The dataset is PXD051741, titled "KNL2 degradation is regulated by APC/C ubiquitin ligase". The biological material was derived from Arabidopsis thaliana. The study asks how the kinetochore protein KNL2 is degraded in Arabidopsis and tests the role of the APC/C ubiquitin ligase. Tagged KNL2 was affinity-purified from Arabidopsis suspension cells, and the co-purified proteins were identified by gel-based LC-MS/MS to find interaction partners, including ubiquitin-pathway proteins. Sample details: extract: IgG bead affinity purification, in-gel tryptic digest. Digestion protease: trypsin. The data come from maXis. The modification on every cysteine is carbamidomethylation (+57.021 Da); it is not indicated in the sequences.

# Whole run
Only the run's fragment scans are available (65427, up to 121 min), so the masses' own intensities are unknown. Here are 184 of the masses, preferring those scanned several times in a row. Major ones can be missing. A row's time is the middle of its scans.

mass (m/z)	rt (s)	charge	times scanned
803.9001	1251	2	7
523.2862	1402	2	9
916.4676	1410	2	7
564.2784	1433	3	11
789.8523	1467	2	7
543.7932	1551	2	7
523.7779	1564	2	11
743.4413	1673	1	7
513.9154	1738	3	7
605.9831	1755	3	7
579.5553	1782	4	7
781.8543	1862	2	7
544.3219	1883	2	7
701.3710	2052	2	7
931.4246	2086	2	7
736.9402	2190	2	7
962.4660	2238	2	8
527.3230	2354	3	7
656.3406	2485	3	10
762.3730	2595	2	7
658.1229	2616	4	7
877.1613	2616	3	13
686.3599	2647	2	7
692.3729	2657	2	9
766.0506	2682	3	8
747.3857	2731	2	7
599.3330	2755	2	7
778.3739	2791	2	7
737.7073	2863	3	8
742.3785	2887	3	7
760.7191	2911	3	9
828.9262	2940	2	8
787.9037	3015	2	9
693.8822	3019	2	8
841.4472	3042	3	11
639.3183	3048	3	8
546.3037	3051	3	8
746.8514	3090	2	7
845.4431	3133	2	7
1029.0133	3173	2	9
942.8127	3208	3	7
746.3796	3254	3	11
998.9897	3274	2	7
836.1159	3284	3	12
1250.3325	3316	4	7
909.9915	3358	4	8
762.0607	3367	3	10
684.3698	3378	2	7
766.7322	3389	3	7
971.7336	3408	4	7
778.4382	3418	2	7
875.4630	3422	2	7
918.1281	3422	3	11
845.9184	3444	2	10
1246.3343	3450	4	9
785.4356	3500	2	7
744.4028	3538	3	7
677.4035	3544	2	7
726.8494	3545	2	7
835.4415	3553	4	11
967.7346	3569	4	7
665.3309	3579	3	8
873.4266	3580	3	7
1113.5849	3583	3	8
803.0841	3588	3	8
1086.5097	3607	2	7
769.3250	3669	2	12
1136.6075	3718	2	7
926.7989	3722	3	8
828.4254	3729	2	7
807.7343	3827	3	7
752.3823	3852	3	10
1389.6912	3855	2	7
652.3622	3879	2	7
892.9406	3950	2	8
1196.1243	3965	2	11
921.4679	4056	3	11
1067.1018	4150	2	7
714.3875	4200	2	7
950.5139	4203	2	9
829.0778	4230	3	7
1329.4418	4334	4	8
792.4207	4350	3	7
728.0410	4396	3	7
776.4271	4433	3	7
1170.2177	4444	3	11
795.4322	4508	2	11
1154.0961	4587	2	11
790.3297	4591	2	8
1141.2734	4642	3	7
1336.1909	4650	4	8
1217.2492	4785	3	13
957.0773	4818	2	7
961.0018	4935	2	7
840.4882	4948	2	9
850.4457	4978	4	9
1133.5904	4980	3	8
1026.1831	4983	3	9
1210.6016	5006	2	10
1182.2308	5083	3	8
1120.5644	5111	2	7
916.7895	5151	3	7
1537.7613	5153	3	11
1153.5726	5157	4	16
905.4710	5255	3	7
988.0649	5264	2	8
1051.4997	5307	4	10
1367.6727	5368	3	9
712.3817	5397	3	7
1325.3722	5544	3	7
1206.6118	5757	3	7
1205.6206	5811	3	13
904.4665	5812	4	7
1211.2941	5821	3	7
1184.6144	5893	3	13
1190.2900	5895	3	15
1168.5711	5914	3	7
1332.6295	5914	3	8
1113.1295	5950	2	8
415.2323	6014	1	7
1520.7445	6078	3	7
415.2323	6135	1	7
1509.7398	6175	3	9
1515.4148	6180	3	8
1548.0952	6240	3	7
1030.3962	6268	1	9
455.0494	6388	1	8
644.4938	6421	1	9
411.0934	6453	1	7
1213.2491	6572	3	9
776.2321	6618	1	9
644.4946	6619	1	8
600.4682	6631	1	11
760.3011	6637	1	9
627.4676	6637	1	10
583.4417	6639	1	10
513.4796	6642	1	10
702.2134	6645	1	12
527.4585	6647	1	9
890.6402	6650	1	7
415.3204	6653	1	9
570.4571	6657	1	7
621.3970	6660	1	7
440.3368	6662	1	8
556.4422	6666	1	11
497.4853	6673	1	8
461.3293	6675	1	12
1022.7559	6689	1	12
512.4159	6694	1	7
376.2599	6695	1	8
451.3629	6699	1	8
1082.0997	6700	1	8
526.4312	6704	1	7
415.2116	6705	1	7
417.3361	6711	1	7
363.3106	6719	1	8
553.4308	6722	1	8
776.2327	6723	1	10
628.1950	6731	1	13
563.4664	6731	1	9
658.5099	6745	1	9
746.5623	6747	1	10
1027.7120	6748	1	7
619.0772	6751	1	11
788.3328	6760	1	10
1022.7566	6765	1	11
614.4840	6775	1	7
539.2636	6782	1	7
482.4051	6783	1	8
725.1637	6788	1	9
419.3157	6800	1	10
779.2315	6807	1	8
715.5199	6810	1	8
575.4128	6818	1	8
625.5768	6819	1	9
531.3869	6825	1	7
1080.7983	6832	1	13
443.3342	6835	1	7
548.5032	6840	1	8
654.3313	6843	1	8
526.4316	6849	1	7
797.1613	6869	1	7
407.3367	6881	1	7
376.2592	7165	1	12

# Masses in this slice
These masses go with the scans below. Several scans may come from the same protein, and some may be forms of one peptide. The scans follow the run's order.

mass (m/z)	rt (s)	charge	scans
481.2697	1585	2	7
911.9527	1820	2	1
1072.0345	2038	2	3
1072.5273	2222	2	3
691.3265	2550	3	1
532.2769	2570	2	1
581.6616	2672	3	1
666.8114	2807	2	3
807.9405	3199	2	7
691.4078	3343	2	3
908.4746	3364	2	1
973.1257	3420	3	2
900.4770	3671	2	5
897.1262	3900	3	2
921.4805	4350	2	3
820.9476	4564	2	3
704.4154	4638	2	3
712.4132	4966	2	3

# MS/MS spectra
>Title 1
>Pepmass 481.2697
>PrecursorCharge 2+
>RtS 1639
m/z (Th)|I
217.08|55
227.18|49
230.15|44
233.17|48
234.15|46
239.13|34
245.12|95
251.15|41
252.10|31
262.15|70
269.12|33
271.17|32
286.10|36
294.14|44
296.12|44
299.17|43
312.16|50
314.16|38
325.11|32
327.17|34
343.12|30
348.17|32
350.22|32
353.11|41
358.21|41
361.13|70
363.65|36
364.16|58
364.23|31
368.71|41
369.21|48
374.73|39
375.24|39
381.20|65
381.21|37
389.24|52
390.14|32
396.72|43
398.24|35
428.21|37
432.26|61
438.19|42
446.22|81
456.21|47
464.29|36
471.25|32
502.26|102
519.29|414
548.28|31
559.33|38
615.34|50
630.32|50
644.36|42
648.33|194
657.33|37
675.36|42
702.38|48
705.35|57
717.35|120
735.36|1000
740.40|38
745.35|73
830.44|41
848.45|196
What each peak is: 735.36 = y7, 519.29 = y5, 848.45 = y8, 648.33 = y6, 717.35 = y7-H2O, 502.26 = y5-NH3, 245.12 = y2-NH3, 262.15 = y2, 361.13 = int SESG, 432.26 = y4, 217.08 = int SE, 630.32 = y6-H2O, 227.18 = b2, 830.44 = y8-H2O, 358.21 = y3-NH3, 375.24 = y3
Rank 1: LLSESGLSR
Confidence: very strong, 99%
Alternative assignments: none found
Source protein: UDP-glucose:glycoprotein glucosyltransferase (UGGT, Q0WL80)

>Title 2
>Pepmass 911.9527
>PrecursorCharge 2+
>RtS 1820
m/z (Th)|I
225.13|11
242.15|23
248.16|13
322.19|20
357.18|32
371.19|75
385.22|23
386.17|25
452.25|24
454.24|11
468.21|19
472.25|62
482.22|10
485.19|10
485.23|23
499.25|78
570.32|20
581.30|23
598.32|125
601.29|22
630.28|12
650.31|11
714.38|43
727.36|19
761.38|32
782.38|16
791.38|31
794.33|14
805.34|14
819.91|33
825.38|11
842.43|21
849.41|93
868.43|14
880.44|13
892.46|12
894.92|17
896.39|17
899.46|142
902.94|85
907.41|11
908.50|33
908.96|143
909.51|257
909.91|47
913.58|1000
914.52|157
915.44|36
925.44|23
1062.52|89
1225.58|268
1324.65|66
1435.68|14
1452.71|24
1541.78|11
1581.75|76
What each peak is: 1225.58 = y10, 899.46 = y8, 598.32 = b5, 1062.52 = y9, 902.94 = precursor-H2O^2, 499.25 = b4, 1581.75 = y13, 371.19 = b3, 1324.65 = y11, 472.25 = y4, 714.38 = y6, 357.18 = int EQV, 761.38 = b6, 791.38 = y13^2, 386.17 = int QEQ, 1452.71 = y12, 385.22 = y3, 581.30 = b5-NH3, 485.23 = int QEQV, 242.15 = b2, 601.29 = y5, 842.43 = y7, 570.32 = a5, 782.38 = y13-H2O^2, 1435.68 = y12-NH3, 248.16 = y2, 225.13 = b2-NH3, 454.24 = y4-H2O, 907.41 = b7-NH3, 482.22 = b4-NH3
Rank 1: IQEQVYYGQIESHTK
Confidence: very strong, 99%
Alternative assignments: none found
Source protein: UDP-glucose:glycoprotein glucosyltransferase (UGGT, Q0WL80)

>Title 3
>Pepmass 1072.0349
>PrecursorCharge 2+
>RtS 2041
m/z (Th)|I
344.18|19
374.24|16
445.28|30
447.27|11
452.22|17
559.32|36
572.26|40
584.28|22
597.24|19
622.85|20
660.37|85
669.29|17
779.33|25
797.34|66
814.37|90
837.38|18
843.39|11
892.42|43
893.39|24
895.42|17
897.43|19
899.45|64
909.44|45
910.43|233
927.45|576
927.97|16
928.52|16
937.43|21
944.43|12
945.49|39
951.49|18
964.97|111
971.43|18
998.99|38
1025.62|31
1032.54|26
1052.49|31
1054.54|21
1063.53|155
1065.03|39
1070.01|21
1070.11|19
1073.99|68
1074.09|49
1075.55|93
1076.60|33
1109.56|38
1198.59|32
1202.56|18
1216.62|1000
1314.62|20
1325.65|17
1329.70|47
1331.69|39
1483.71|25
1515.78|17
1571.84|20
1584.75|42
What each peak is: 1216.62 = y12, 927.45 = b9, 910.43 = b9-NH3, 1063.53 = precursor-NH3^2, 964.97 = y19^2, 814.37 = b8, 660.37 = y6, 797.34 = b8-NH3, 899.45 = a9, 1329.70 = y13, 909.44 = b9-H2O, 1584.75 = b16, 572.26 = b5, 945.49 = y9, 559.32 = y5, 1198.59 = b12, 445.28 = y4, 1032.54 = y10, 1483.71 = b15, 344.18 = b3, 669.29 = b7-NH3, 374.24 = y3
Rank 1: TIENNGGQIPSSDAVTNAQVK
Confidence: very strong, 99%
Alternative assignments: none found
Source protein: UDP-glucose:glycoprotein glucosyltransferase (UGGT, Q0WL80)

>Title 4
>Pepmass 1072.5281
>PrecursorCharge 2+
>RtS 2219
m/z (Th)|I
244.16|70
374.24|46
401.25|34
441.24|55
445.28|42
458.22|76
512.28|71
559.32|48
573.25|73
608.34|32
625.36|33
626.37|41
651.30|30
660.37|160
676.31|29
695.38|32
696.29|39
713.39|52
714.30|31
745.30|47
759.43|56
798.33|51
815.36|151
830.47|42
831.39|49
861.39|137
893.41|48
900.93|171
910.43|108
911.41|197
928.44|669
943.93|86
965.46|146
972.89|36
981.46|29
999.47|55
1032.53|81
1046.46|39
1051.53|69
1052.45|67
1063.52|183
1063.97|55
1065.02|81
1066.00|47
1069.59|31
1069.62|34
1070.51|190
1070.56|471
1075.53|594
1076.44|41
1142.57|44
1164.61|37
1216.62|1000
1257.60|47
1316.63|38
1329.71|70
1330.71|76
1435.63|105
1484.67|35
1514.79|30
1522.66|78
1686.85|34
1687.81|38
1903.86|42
Against scan 3, this peptide measures about 0.99 Da heavier. The peaks in common include that scan's y3, y4, y5, y6, y10, y12 and y13. Moved by the same mass, divided by the ion's charge: scan 3's b5 to 573.25, b8 to 815.36, b9 to 928.44, b15 to 1484.67, y19^2 to 965.46.
What each peak is: 1216.62 = y12, 928.44 = b9, 911.41 = b9-NH3, 1063.52 = precursor-H2O^2, 900.93 = y18^2, 660.37 = y6, 815.36 = b8, 965.46 = y19^2, 910.43 = b9-H2O, 1032.53 = y10, 1330.71 = y13 isotope, 458.22 = b4, 573.25 = b5, 1329.71 = y13, 759.43 = y7, 798.33 = b8-NH3, 559.32 = y5, 374.24 = y3, 445.28 = y4, 830.47 = y8, 1484.67 = b15, 1686.85 = y17, 1514.79 = y15
Rank 1: TIENN[Deamidated]GGQIPSSDAVTNAQVK
Confidence: very strong, 99%
Alternative assignments: none found
Source protein: UDP-glucose:glycoprotein glucosyltransferase (UGGT, Q0WL80)

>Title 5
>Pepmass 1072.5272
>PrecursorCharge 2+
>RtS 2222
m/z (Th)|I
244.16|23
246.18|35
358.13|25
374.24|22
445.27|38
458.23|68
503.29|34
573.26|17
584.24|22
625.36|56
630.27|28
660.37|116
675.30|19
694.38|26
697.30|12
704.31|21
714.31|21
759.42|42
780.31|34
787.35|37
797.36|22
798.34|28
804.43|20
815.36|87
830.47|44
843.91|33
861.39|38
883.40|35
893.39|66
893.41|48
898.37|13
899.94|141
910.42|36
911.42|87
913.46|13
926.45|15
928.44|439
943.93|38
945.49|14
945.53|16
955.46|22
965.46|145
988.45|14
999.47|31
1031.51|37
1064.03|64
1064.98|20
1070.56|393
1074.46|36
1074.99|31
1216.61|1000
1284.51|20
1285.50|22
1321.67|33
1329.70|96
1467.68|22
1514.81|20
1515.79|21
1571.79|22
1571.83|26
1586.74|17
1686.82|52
Same precursor as scan 4 and at about the same time. Recurring here: scan 4's y4, y6, y7, y8, y12, y13, y17 and y19^2.
What each peak is: 1216.61 = y12, 928.44 = b9, 965.46 = y19^2, 660.37 = y6, 1329.70 = y13, 815.36 = b8, 911.42 = b9-NH3, 458.23 = b4, 1064.03 = precursor-NH3^2, 1686.82 = y17, 830.47 = y8, 759.42 = y7, 445.27 = y4, 787.35 = a8, 910.42 = b9-H2O, 246.18 = y2, 843.91 = y17^2, 798.34 = b8-NH3, 630.27 = b6, 1467.68 = b15-NH3, 1571.79 = y16, 374.24 = y3, 573.26 = b5, 945.49 = y9
Rank 1: TIENN[Deamidated]GGQIPSSDAVTNAQVK
Confidence: very strong, 99%
Alternative assignments: none found
Source protein: UDP-glucose:glycoprotein glucosyltransferase (UGGT, Q0WL80)

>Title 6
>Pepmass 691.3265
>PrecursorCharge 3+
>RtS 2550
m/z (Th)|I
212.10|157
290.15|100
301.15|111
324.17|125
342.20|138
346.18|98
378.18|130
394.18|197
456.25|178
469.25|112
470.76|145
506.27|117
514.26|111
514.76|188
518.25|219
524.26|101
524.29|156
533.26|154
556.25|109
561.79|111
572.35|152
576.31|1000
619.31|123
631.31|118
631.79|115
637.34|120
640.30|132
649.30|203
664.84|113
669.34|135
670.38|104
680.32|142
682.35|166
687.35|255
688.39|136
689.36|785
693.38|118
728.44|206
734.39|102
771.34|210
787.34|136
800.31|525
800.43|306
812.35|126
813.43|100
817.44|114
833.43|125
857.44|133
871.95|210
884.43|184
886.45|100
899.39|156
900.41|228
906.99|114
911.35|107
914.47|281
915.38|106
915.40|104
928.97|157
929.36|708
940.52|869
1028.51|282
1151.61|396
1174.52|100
What each peak is: 929.36 = y7, 800.31 = y6, 800.43 = b7, 1028.51 = b9, 914.47 = b8, 687.35 = b6, 514.76 = b9^2, 524.29 = b5, 669.34 = b6-H2O, 324.17 = b3, 506.27 = b5-H2O, 556.25 = y4, 911.35 = y7-H2O
Rank 1: SVHVTYLNNLEEDDMYK as its M+2 isotope
Confidence: very strong, 99%
Alternative assignments: none found
Source protein: UDP-glucose:glycoprotein glucosyltransferase (UGGT, Q0WL80)

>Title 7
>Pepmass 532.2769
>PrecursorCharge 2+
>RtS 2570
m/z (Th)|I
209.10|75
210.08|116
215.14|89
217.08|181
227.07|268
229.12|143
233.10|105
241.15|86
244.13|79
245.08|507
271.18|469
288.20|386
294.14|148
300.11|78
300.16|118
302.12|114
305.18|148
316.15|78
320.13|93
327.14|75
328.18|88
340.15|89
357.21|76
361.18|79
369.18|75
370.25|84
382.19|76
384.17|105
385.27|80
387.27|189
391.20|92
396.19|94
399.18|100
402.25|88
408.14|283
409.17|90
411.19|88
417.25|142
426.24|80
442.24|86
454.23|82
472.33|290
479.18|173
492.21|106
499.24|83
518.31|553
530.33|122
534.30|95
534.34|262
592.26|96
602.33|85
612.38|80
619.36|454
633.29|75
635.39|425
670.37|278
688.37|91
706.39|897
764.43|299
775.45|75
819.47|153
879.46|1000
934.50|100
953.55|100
What each peak is: 706.39 = y6, 518.31 = y4, 245.08 = b2, 271.18 = y2-NH3, 619.36 = y5, 288.20 = y2, 227.07 = b2-H2O, 387.27 = y3, 217.08 = a2, 819.47 = y7, 934.50 = y8, 320.13 = int STM, 688.37 = y6-H2O, 340.15 = b3-H2O, 602.33 = y5-NH3, 370.25 = y3-NH3
Rank 1: EDLSTMVIR
Confidence: very strong, 99%
Alternative assignments: none found
Source protein: UDP-glucose:glycoprotein glucosyltransferase (UGGT, Q0WL80)
Apparently also in the isolation window: AIDEYAILR/2 at m/z 532.29, with 300.16 = b3, 592.26 = b5, 635.39 = y5, 764.43 = y6, 879.46 = y7

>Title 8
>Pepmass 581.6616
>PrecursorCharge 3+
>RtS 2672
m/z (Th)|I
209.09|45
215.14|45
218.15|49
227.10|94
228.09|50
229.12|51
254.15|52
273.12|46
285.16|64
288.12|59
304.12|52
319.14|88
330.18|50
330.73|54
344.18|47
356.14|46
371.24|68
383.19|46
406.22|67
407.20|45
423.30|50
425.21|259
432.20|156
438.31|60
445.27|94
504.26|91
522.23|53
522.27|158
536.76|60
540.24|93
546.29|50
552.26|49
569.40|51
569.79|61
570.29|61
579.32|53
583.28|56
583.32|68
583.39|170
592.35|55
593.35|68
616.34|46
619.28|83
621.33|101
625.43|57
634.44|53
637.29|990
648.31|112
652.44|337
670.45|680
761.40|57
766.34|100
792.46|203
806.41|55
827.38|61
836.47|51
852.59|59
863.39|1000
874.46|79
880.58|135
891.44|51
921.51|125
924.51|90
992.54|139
What each peak is: 863.39 = y7, 637.29 = y5, 670.45 = b6, 652.44 = b6-H2O, 425.21 = y3, 432.20 = y7^2, 880.58 = b8, 766.34 = y6, 227.10 = int PE, 540.24 = y4, 852.59 = a8, 522.23 = y4-H2O, 569.40 = b5, 407.20 = y3-H2O, 215.14 = int LT, 209.09 = int PE-H2O
Rank 1: KLLLTTPLPEPDSYR
Confidence: very strong, 99%
Alternative assignments: none found
Source protein: UDP-glucose:glycoprotein glucosyltransferase (UGGT, Q0WL80)

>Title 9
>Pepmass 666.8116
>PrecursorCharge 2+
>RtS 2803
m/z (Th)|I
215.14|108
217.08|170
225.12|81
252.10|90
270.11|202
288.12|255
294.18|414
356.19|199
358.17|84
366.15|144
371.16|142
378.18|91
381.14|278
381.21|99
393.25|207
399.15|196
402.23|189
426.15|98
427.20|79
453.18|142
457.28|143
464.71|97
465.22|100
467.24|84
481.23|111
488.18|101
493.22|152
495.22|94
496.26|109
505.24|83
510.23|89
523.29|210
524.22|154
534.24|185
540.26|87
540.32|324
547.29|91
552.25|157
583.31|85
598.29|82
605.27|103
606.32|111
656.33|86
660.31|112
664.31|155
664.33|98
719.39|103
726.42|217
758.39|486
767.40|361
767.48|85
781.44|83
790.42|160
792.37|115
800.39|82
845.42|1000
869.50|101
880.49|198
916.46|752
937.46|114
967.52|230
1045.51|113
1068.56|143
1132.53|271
What each peak is: 845.42 = y7, 916.46 = y8, 758.39 = y6, 294.18 = y2, 540.32 = y4, 1132.53 = y10, 288.12 = b3, 523.29 = y4-NH3, 393.25 = y3, 270.11 = b3-H2O, 399.15 = b4-H2O, 366.15 = int SMF, 453.18 = int SSMF, 1045.51 = y9, 465.22 = int SMFV
Rank 1: EASEASSMFVFK
Confidence: very strong, 99%
Alternative assignments: none found
Source protein: UDP-glucose:glycoprotein glucosyltransferase (UGGT, Q0WL80)

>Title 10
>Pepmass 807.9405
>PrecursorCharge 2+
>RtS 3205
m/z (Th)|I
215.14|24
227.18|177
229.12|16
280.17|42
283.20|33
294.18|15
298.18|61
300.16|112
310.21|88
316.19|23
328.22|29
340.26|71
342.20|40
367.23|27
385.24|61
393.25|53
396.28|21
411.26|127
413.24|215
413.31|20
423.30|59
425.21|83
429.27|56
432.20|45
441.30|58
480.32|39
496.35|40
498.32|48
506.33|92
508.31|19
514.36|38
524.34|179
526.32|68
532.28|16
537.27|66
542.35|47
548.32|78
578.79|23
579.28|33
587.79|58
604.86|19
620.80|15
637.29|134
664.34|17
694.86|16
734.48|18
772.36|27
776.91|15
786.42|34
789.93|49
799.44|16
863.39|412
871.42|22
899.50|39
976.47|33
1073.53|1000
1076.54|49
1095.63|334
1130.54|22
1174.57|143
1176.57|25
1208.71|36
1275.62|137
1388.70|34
Compared with scan 8, this peptide measures about 128.10 Da lighter. Shared peaks include scan 8's y3, y5, y7 and y7^2. Moved by the same mass: scan 8's b5 to 441.30 (b4 here), b6 to 542.35 (b5 here).
What each peak is: 1073.53 = y9, 863.39 = y7, 413.24 = int LTTP, 524.34 = b5-H2O, 227.18 = b2, 1174.57 = y10, 1275.62 = y11, 637.29 = y5, 300.16 = int TTP, 310.21 = int LLT-H2O, 425.21 = y3, 340.26 = b3, 537.27 = y9^2, 298.18 = int LTT-H2O, 423.30 = b4-H2O, 441.30 = b4, 587.79 = y10^2, 429.27 = int LLTT, 542.35 = b5, 432.20 = y7^2, 514.36 = a5, 1388.70 = y12, 579.28 = y10-H2O^2 isotope, 976.47 = y8, 328.22 = int LLT, 215.14 = int LT, 578.79 = y10-H2O^2, 316.19 = int LTT, 734.48 = b7-H2O, 694.86 = y12^2
Rank 1: LLLTTPLPEPDSYR
Confidence: very strong, 99%
Alternative assignments: none found
Source protein: UDP-glucose:glycoprotein glucosyltransferase (UGGT, Q0WL80)

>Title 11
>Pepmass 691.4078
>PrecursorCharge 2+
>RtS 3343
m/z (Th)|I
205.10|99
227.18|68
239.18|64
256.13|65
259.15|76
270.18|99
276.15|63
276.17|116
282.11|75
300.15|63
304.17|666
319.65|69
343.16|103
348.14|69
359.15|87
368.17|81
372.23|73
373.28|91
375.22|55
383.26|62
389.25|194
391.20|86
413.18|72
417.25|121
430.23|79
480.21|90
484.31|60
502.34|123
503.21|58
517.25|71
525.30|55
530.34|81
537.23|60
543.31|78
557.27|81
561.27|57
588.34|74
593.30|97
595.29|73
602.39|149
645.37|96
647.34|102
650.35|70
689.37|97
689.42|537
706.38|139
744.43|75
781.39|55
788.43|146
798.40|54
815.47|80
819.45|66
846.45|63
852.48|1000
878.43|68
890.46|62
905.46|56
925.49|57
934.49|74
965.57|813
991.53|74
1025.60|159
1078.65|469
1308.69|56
What each peak is: 852.48 = y7, 965.57 = y8, 304.17 = b3, 689.42 = y6, 1078.65 = y9, 389.25 = a4, 602.39 = y5, 502.34 = a5, 417.25 = b4, 276.17 = a3, 270.18 = int GVI, 205.10 = b2, 373.28 = y3, 480.21 = int YSTQ, 530.34 = b5, 430.23 = int STQL, 991.53 = b9-H2O, 227.18 = int IL, 484.31 = y4-NH3
Rank 1: FGVILYSTQLIK
Confidence: very strong, 99%
Alternative assignments: none found
Source protein: UDP-glucose:glycoprotein glucosyltransferase (UGGT, Q0WL80)

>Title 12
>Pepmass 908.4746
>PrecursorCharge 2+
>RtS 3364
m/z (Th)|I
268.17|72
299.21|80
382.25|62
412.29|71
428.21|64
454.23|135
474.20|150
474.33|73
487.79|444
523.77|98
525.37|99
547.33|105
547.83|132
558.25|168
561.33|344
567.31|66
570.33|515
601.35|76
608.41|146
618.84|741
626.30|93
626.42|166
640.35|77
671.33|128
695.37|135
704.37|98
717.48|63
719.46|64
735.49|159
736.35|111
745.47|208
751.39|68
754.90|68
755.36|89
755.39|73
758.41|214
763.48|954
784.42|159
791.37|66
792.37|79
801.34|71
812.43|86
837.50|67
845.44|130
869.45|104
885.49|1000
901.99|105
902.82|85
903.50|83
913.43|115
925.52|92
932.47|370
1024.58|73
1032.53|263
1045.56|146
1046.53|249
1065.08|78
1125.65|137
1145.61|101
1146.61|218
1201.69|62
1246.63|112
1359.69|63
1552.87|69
What each peak is: 885.49 = y8, 570.33 = y5, 1032.53 = y9, 558.25 = b5, 784.42 = b7, 671.33 = b6, 1145.61 = y10, 751.39 = y13^2
Rank 1: SNINEILM[Oxidation]PAFPGQLR
Confidence: strong, 90%
Alternative assignments: none found
Source protein: UDP-glucose:glycoprotein glucosyltransferase (UGGT, Q0WL80)

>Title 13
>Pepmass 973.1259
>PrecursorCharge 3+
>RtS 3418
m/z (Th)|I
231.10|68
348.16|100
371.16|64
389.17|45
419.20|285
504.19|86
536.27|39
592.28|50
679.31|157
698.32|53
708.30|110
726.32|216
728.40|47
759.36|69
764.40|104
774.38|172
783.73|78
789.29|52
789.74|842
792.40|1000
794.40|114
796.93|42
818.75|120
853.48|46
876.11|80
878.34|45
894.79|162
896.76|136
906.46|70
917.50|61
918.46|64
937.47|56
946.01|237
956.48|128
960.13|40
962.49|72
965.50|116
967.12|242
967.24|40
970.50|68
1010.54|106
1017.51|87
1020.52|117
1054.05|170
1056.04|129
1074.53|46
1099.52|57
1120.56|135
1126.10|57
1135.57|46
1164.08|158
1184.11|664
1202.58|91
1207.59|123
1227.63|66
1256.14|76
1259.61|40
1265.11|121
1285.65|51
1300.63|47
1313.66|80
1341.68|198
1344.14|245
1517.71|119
What each peak is: 1344.14 = y25^2, 967.12 = precursor-H2O^3, 1164.08 = y21^2, 1120.56 = y20^2, 1056.04 = y19^2, 1207.59 = y22^2, 1265.11 = y23^2, 1020.52 = y18^2, 504.19 = b5, 906.46 = y16^2, 231.10 = b2, 371.16 = b4-H2O, 789.29 = b8-H2O, 1300.63 = y24^2, 878.34 = b9, 389.17 = b4
Rank 1: TESADSSEADIEQEHVDGAFVETILPK
Confidence: strong, 90%
Alternative assignments: none found
Source protein: UDP-glucose:glycoprotein glucosyltransferase (UGGT, Q0WL80)
Apparently also in the isolation window: SLM[Oxidation]APYLPQGGAGGGGSPYSEGGALYALGLIHANHGEGIK/4 at m/z 971.73, with 348.16 = b3, 419.20 = b4, 679.31 = b6, 792.40 = b7, 1017.51 = b9, 1074.53 = b10, 1202.58 = b12, 1259.61 = b13, 1517.71 = b17

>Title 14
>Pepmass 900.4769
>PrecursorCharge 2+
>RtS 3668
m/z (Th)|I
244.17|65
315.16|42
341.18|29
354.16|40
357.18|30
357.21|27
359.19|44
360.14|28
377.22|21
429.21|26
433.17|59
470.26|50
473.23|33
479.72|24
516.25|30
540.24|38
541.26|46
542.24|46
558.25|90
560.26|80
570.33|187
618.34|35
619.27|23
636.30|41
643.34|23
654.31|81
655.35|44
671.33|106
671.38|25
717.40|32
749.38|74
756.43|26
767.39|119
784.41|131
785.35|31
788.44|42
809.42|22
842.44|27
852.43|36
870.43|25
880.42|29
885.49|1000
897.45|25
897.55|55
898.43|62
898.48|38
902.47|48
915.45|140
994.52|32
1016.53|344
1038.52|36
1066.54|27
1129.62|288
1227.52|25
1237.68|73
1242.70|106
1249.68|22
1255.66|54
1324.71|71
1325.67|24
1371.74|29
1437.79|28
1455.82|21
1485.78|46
Relative to scan 12, the neutral mass is about 16.00 Da lighter. The peaks in common include that scan's b5, b6, b7, y5 and y8. Moved by the same mass: scan 12's y9 to 1016.53, y10 to 1129.62.
What each peak is: 885.49 = y8, 1016.53 = y9, 1129.62 = y10, 570.33 = y5, 915.45 = b8, 784.41 = b7, 767.39 = b7-NH3, 671.33 = b6, 1242.70 = y11, 558.25 = b5, 654.31 = b6-NH3, 898.43 = b8-NH3, 470.26 = int INEI, 1485.78 = y13, 788.44 = y7, 315.16 = b3, 540.24 = b5-H2O, 717.40 = y6, 357.18 = int INE, 1371.74 = y12, 429.21 = b4, 897.45 = b8-H2O, 643.34 = a6
Rank 1: SNINEILMPAFPGQLR
Confidence: very strong, 99%
Alternative assignments: none found
Source protein: UDP-glucose:glycoprotein glucosyltransferase (UGGT, Q0WL80)

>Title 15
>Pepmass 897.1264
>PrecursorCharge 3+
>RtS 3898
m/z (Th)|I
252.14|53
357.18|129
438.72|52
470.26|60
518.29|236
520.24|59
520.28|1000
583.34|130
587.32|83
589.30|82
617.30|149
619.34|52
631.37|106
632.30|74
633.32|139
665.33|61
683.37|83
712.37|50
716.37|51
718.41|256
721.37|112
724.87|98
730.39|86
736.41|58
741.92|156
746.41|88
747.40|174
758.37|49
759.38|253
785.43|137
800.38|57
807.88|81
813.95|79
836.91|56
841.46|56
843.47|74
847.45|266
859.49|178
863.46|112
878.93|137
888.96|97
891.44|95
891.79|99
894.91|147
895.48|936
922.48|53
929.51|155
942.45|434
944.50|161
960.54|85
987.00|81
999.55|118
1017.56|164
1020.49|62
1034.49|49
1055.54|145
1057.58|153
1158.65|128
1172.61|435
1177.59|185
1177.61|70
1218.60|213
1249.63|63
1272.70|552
What each peak is: 1172.61 = b10, 847.45 = y7, 718.41 = y6, 759.38 = y14^2, 518.29 = y4, 1177.59 = y10, 1017.56 = y9, 944.50 = b8, 1057.58 = b9, 999.55 = y9-H2O, 721.37 = b13^2, 631.37 = y5, 891.44 = precursor-NH3^3, 960.54 = y8, 589.30 = y10^2, 1249.63 = b23-NH3^2, 665.33 = b6-NH3, 836.91 = b15^2, 712.37 = b13-H2O^2
Rank 1: NLFHAVYVIDPATACGLESIETLR
Confidence: strong, 90%
Alternative assignments: none found
Source protein: UDP-glucose:glycoprotein glucosyltransferase (UGGT, Q0WL80)

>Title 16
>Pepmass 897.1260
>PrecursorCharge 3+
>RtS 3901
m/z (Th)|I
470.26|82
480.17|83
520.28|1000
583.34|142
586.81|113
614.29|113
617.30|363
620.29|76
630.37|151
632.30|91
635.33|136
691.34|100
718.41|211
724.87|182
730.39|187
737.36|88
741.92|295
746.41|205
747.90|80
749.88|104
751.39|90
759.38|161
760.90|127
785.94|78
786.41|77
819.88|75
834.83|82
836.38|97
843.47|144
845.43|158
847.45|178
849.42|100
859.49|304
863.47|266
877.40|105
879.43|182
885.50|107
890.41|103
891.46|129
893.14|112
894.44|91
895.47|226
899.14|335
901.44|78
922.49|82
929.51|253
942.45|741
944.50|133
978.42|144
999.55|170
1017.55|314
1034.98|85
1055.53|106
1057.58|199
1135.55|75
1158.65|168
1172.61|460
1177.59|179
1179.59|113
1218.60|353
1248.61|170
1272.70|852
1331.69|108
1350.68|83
Same precursor as scan 15 and at about the same time. Shared peaks include scan 15's b8, b9, b10, y6, y7, y9, y10 and y14^2.
What each peak is: 1172.61 = b10, 1017.55 = y9, 718.41 = y6, 1057.58 = b9, 1177.59 = y10, 847.45 = y7, 999.55 = y9-H2O, 1248.61 = y11, 759.38 = y14^2, 845.43 = b7, 635.33 = b11^2, 944.50 = b8, 891.46 = precursor-NH3^3, 586.81 = b10^2, 747.90 = b14-H2O^2
Rank 1: NLFHAVYVIDPATACGLESIETLR
Confidence: strong, 90%
Alternative assignments: none found
Source protein: UDP-glucose:glycoprotein glucosyltransferase (UGGT, Q0WL80)

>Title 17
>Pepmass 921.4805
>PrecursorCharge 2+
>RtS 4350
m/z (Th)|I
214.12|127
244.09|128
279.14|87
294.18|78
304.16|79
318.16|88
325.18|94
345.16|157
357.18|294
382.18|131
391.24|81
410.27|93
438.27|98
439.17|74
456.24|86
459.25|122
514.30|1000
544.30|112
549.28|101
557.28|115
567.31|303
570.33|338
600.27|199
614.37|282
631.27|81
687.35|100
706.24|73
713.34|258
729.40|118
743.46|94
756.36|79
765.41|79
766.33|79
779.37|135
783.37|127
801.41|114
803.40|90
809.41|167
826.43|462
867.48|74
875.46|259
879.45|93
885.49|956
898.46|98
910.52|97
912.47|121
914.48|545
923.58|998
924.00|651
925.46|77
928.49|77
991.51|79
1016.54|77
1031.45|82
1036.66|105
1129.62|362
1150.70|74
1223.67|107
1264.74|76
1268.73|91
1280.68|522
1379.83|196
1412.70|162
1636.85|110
What each peak is: 885.49 = y8, 826.43 = b7, 1129.62 = y10, 570.33 = y5, 357.18 = b3, 713.34 = b6, 600.27 = b5, 809.41 = b7-NH3, 244.09 = b2, 912.47 = precursor-H2O^2, 1016.54 = y9
Rank 1: [Acetyl]-SNINEILMPAFPGQLR
Confidence: weak, 40%
Alternative assignments: something unlisted (weak, 60%)
Source protein: UDP-glucose:glycoprotein glucosyltransferase (UGGT, Q0WL80), if the peptide is right

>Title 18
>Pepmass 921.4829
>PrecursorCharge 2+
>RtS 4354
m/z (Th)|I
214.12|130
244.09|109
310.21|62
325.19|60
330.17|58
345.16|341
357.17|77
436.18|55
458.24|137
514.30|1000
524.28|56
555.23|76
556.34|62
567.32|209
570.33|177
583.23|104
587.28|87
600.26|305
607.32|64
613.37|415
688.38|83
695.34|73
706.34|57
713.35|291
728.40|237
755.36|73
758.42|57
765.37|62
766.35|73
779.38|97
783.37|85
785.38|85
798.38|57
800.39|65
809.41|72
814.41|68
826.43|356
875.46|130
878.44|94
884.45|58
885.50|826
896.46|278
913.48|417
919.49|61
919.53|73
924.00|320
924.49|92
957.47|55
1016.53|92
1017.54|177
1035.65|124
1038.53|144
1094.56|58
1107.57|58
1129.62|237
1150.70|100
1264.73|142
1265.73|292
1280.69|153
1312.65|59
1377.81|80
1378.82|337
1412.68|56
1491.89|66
What each peak is: 885.50 = y8, 826.43 = b7, 600.26 = b5, 713.35 = b6, 1129.62 = y10, 570.33 = y5, 244.09 = b2, 583.23 = b5-NH3, 1016.53 = y9, 357.17 = b3, 695.34 = b6-H2O, 809.41 = b7-NH3, 957.47 = b8
Rank 1: [Acetyl]-SNINEILMPAFPGQLR
Confidence: very weak, 35%
Alternative assignments: something unlisted (moderate, 65%)
Source protein: UDP-glucose:glycoprotein glucosyltransferase (UGGT, Q0WL80), if the peptide is right

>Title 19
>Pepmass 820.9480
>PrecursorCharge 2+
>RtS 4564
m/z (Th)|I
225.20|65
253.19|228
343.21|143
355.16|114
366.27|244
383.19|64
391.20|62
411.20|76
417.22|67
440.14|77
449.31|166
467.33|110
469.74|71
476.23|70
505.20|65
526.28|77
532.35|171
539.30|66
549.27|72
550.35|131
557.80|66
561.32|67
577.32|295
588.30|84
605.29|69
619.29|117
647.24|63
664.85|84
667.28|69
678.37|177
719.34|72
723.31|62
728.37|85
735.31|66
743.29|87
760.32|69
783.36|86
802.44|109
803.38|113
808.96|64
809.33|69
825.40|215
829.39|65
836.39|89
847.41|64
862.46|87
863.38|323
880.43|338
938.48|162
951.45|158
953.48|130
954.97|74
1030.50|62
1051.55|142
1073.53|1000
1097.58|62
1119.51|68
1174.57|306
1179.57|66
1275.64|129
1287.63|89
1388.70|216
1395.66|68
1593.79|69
What each peak is: 1073.53 = y9, 863.38 = y7, 1174.57 = y10, 366.27 = b3, 253.19 = b2, 1388.70 = y12, 449.31 = b4-H2O, 550.35 = b5-H2O, 1275.64 = y11, 619.29 = y5-H2O, 467.33 = b4, 225.20 = a2
Rank 1: [Delta:H(2)C(2)]-LLLTTPLPEPDSYR
Confidence: very weak, 35%
Alternative assignments: something unlisted (moderate, 65%)
Source protein: UDP-glucose:glycoprotein glucosyltransferase (UGGT, Q0WL80), if the peptide is right

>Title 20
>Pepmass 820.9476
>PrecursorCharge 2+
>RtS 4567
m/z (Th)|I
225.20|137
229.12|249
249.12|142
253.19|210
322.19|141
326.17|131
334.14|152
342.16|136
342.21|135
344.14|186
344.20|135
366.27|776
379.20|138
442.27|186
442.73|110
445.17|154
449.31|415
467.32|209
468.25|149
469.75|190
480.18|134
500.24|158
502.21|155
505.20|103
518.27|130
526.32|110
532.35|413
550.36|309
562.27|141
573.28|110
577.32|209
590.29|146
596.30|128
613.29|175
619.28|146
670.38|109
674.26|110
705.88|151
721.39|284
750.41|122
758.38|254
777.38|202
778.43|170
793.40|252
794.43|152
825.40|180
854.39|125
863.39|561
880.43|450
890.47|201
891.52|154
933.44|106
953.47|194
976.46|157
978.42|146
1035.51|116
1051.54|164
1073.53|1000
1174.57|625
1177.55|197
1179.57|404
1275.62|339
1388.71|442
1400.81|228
What each peak is: 1073.53 = y9, 366.27 = b3, 1174.57 = y10, 863.39 = y7, 1388.71 = y12, 449.31 = b4-H2O, 1275.62 = y11, 550.36 = b5-H2O, 253.19 = b2, 467.32 = b4, 976.46 = y8, 619.28 = y5-H2O, 225.20 = a2
Rank 1: [Delta:H(2)C(2)]-LLLTTPLPEPDSYR
Confidence: weak, 40%
Alternative assignments: something unlisted (weak, 60%)
Source protein: UDP-glucose:glycoprotein glucosyltransferase (UGGT, Q0WL80), if the peptide is right

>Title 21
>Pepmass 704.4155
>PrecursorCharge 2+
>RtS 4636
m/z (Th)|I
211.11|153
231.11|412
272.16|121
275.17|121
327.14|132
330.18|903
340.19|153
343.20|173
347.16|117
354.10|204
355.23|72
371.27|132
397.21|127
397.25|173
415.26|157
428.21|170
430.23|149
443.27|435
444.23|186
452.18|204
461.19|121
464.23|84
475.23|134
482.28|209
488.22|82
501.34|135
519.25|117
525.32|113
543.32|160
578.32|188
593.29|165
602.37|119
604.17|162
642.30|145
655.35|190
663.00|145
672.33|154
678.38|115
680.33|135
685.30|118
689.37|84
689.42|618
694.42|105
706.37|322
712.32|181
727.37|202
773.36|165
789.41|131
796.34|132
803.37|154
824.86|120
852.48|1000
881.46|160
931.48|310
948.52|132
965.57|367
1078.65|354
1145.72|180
Relative to scan 11, the neutral mass is about 26.02 Da heavier. Shared peaks include scan 11's y6, y7, y8 and y9. Shifted by that mass: that scan's b2 to 231.11, b3 to 330.18, b4 to 443.27.
What each peak is: 852.48 = y7, 330.18 = b3, 689.42 = y6, 443.27 = b4, 231.11 = b2, 965.57 = y8, 1078.65 = y9, 343.20 = int TQL, 501.34 = y4, 355.23 = int QLI
Rank 1: [Delta:H(2)C(2)]-FGVILYSTQLIK
Confidence: strong, 90%
Alternative assignments: none found
Source protein: UDP-glucose:glycoprotein glucosyltransferase (UGGT, Q0WL80)

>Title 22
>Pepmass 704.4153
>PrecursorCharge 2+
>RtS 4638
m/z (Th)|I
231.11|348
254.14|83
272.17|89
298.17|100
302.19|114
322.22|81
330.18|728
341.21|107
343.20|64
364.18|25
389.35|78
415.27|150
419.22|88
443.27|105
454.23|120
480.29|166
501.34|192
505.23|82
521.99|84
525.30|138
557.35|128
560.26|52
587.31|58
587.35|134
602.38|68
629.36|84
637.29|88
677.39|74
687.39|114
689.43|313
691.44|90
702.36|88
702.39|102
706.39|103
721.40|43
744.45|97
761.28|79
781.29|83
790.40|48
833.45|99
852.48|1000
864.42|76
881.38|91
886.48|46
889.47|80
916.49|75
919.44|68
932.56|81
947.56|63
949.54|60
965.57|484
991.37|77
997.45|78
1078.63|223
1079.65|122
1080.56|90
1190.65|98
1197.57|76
The same precursor as scan 21 and at about the same time. Shared peaks include scan 21's b2, b3, b4, y4, y6, y7, y8 and y9.
What each peak is: 852.48 = y7, 330.18 = b3, 965.57 = y8, 231.11 = b2, 689.43 = y6, 1078.63 = y9, 501.34 = y4, 415.27 = a4, 302.19 = a3, 443.27 = b4, 889.47 = b8-H2O, 602.38 = y5, 343.20 = int TQL, 947.56 = y8-H2O
Rank 1: [Delta:H(2)C(2)]-FGVILYSTQLIK
Confidence: strong, 85%
Alternative assignments: something unlisted (very weak, 15%)
Source protein: UDP-glucose:glycoprotein glucosyltransferase (UGGT, Q0WL80)

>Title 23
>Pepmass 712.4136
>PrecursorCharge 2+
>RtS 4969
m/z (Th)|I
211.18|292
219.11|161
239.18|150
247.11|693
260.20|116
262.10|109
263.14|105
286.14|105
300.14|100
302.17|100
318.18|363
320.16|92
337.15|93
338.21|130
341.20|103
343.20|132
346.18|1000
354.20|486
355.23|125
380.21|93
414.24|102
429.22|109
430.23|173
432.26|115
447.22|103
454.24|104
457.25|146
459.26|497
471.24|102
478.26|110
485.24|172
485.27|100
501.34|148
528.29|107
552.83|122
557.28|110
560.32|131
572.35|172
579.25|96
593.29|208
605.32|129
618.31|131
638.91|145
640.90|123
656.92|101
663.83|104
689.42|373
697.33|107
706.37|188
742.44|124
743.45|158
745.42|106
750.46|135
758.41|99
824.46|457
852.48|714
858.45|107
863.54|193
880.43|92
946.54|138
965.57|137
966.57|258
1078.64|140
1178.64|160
Relative to scan 11, the neutral mass is about 42.01 Da heavier. Recurring here: that scan's y6, y7, y8 and y9. Moved by the same mass: that scan's b2 to 247.11, b3 to 346.18, b4 to 459.26, b5 to 572.35.
What each peak is: 346.18 = b3, 852.48 = y7, 247.11 = b2, 459.26 = b4, 689.42 = y6, 318.18 = a3, 430.23 = int STQL, 572.35 = b5, 219.11 = a2, 501.34 = y4, 1078.64 = y9, 965.57 = y8, 260.20 = y2
Rank 1: [Acetyl]-FGVILYSTQLIK
Confidence: strong, 90%
Alternative assignments: none found
Source protein: UDP-glucose:glycoprotein glucosyltransferase (UGGT, Q0WL80)

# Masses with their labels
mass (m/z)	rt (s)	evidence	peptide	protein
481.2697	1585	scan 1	LLSESGLSR	UGGT
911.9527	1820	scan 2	IQEQVYYGQIESHTK	UGGT
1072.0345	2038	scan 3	TIENNGGQIPSSDAVTNAQVK	UGGT
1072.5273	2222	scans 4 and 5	TIENN[Deamidated]GGQIPSSDAVTNAQVK	UGGT
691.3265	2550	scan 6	SVHVTYLNNLEEDDMYK as its M+2 isotope	UGGT
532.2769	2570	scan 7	EDLSTMVIR	UGGT
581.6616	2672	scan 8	KLLLTTPLPEPDSYR	UGGT
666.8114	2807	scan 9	EASEASSMFVFK	UGGT
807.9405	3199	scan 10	LLLTTPLPEPDSYR	UGGT
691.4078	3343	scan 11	FGVILYSTQLIK	UGGT
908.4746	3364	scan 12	SNINEILM[Oxidation]PAFPGQLR	UGGT
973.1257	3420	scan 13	TESADSSEADIEQEHVDGAFVETILPK	UGGT
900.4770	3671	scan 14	SNINEILMPAFPGQLR	UGGT
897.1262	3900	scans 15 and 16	NLFHAVYVIDPATACGLESIETLR	UGGT
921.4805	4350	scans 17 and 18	[Acetyl]-SNINEILMPAFPGQLR (only a guess)	UGGT, if the peptide is right
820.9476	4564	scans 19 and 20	[Delta:H(2)C(2)]-LLLTTPLPEPDSYR (only a guess)	UGGT, if the peptide is right
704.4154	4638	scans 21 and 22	[Delta:H(2)C(2)]-FGVILYSTQLIK	UGGT
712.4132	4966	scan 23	[Acetyl]-FGVILYSTQLIK	UGGT

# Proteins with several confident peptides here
- Scans 1, 2, 3, 4, 5, 6, 7, 8, 9, 10, 11, 12, 13, 14, 15, 16, 21, 22 and 23: 12 peptides of UDP-glucose:glycoprotein glucosyltransferase (UGGT, Q0WL80). These scans cover residues 437-451, 456-472, 476-491, 496-519, 530-571, 597-623, 643-654, 690-704 and 709-717 of its 1613 residues. Scans 17, 18, 19 and 20 may belong here too.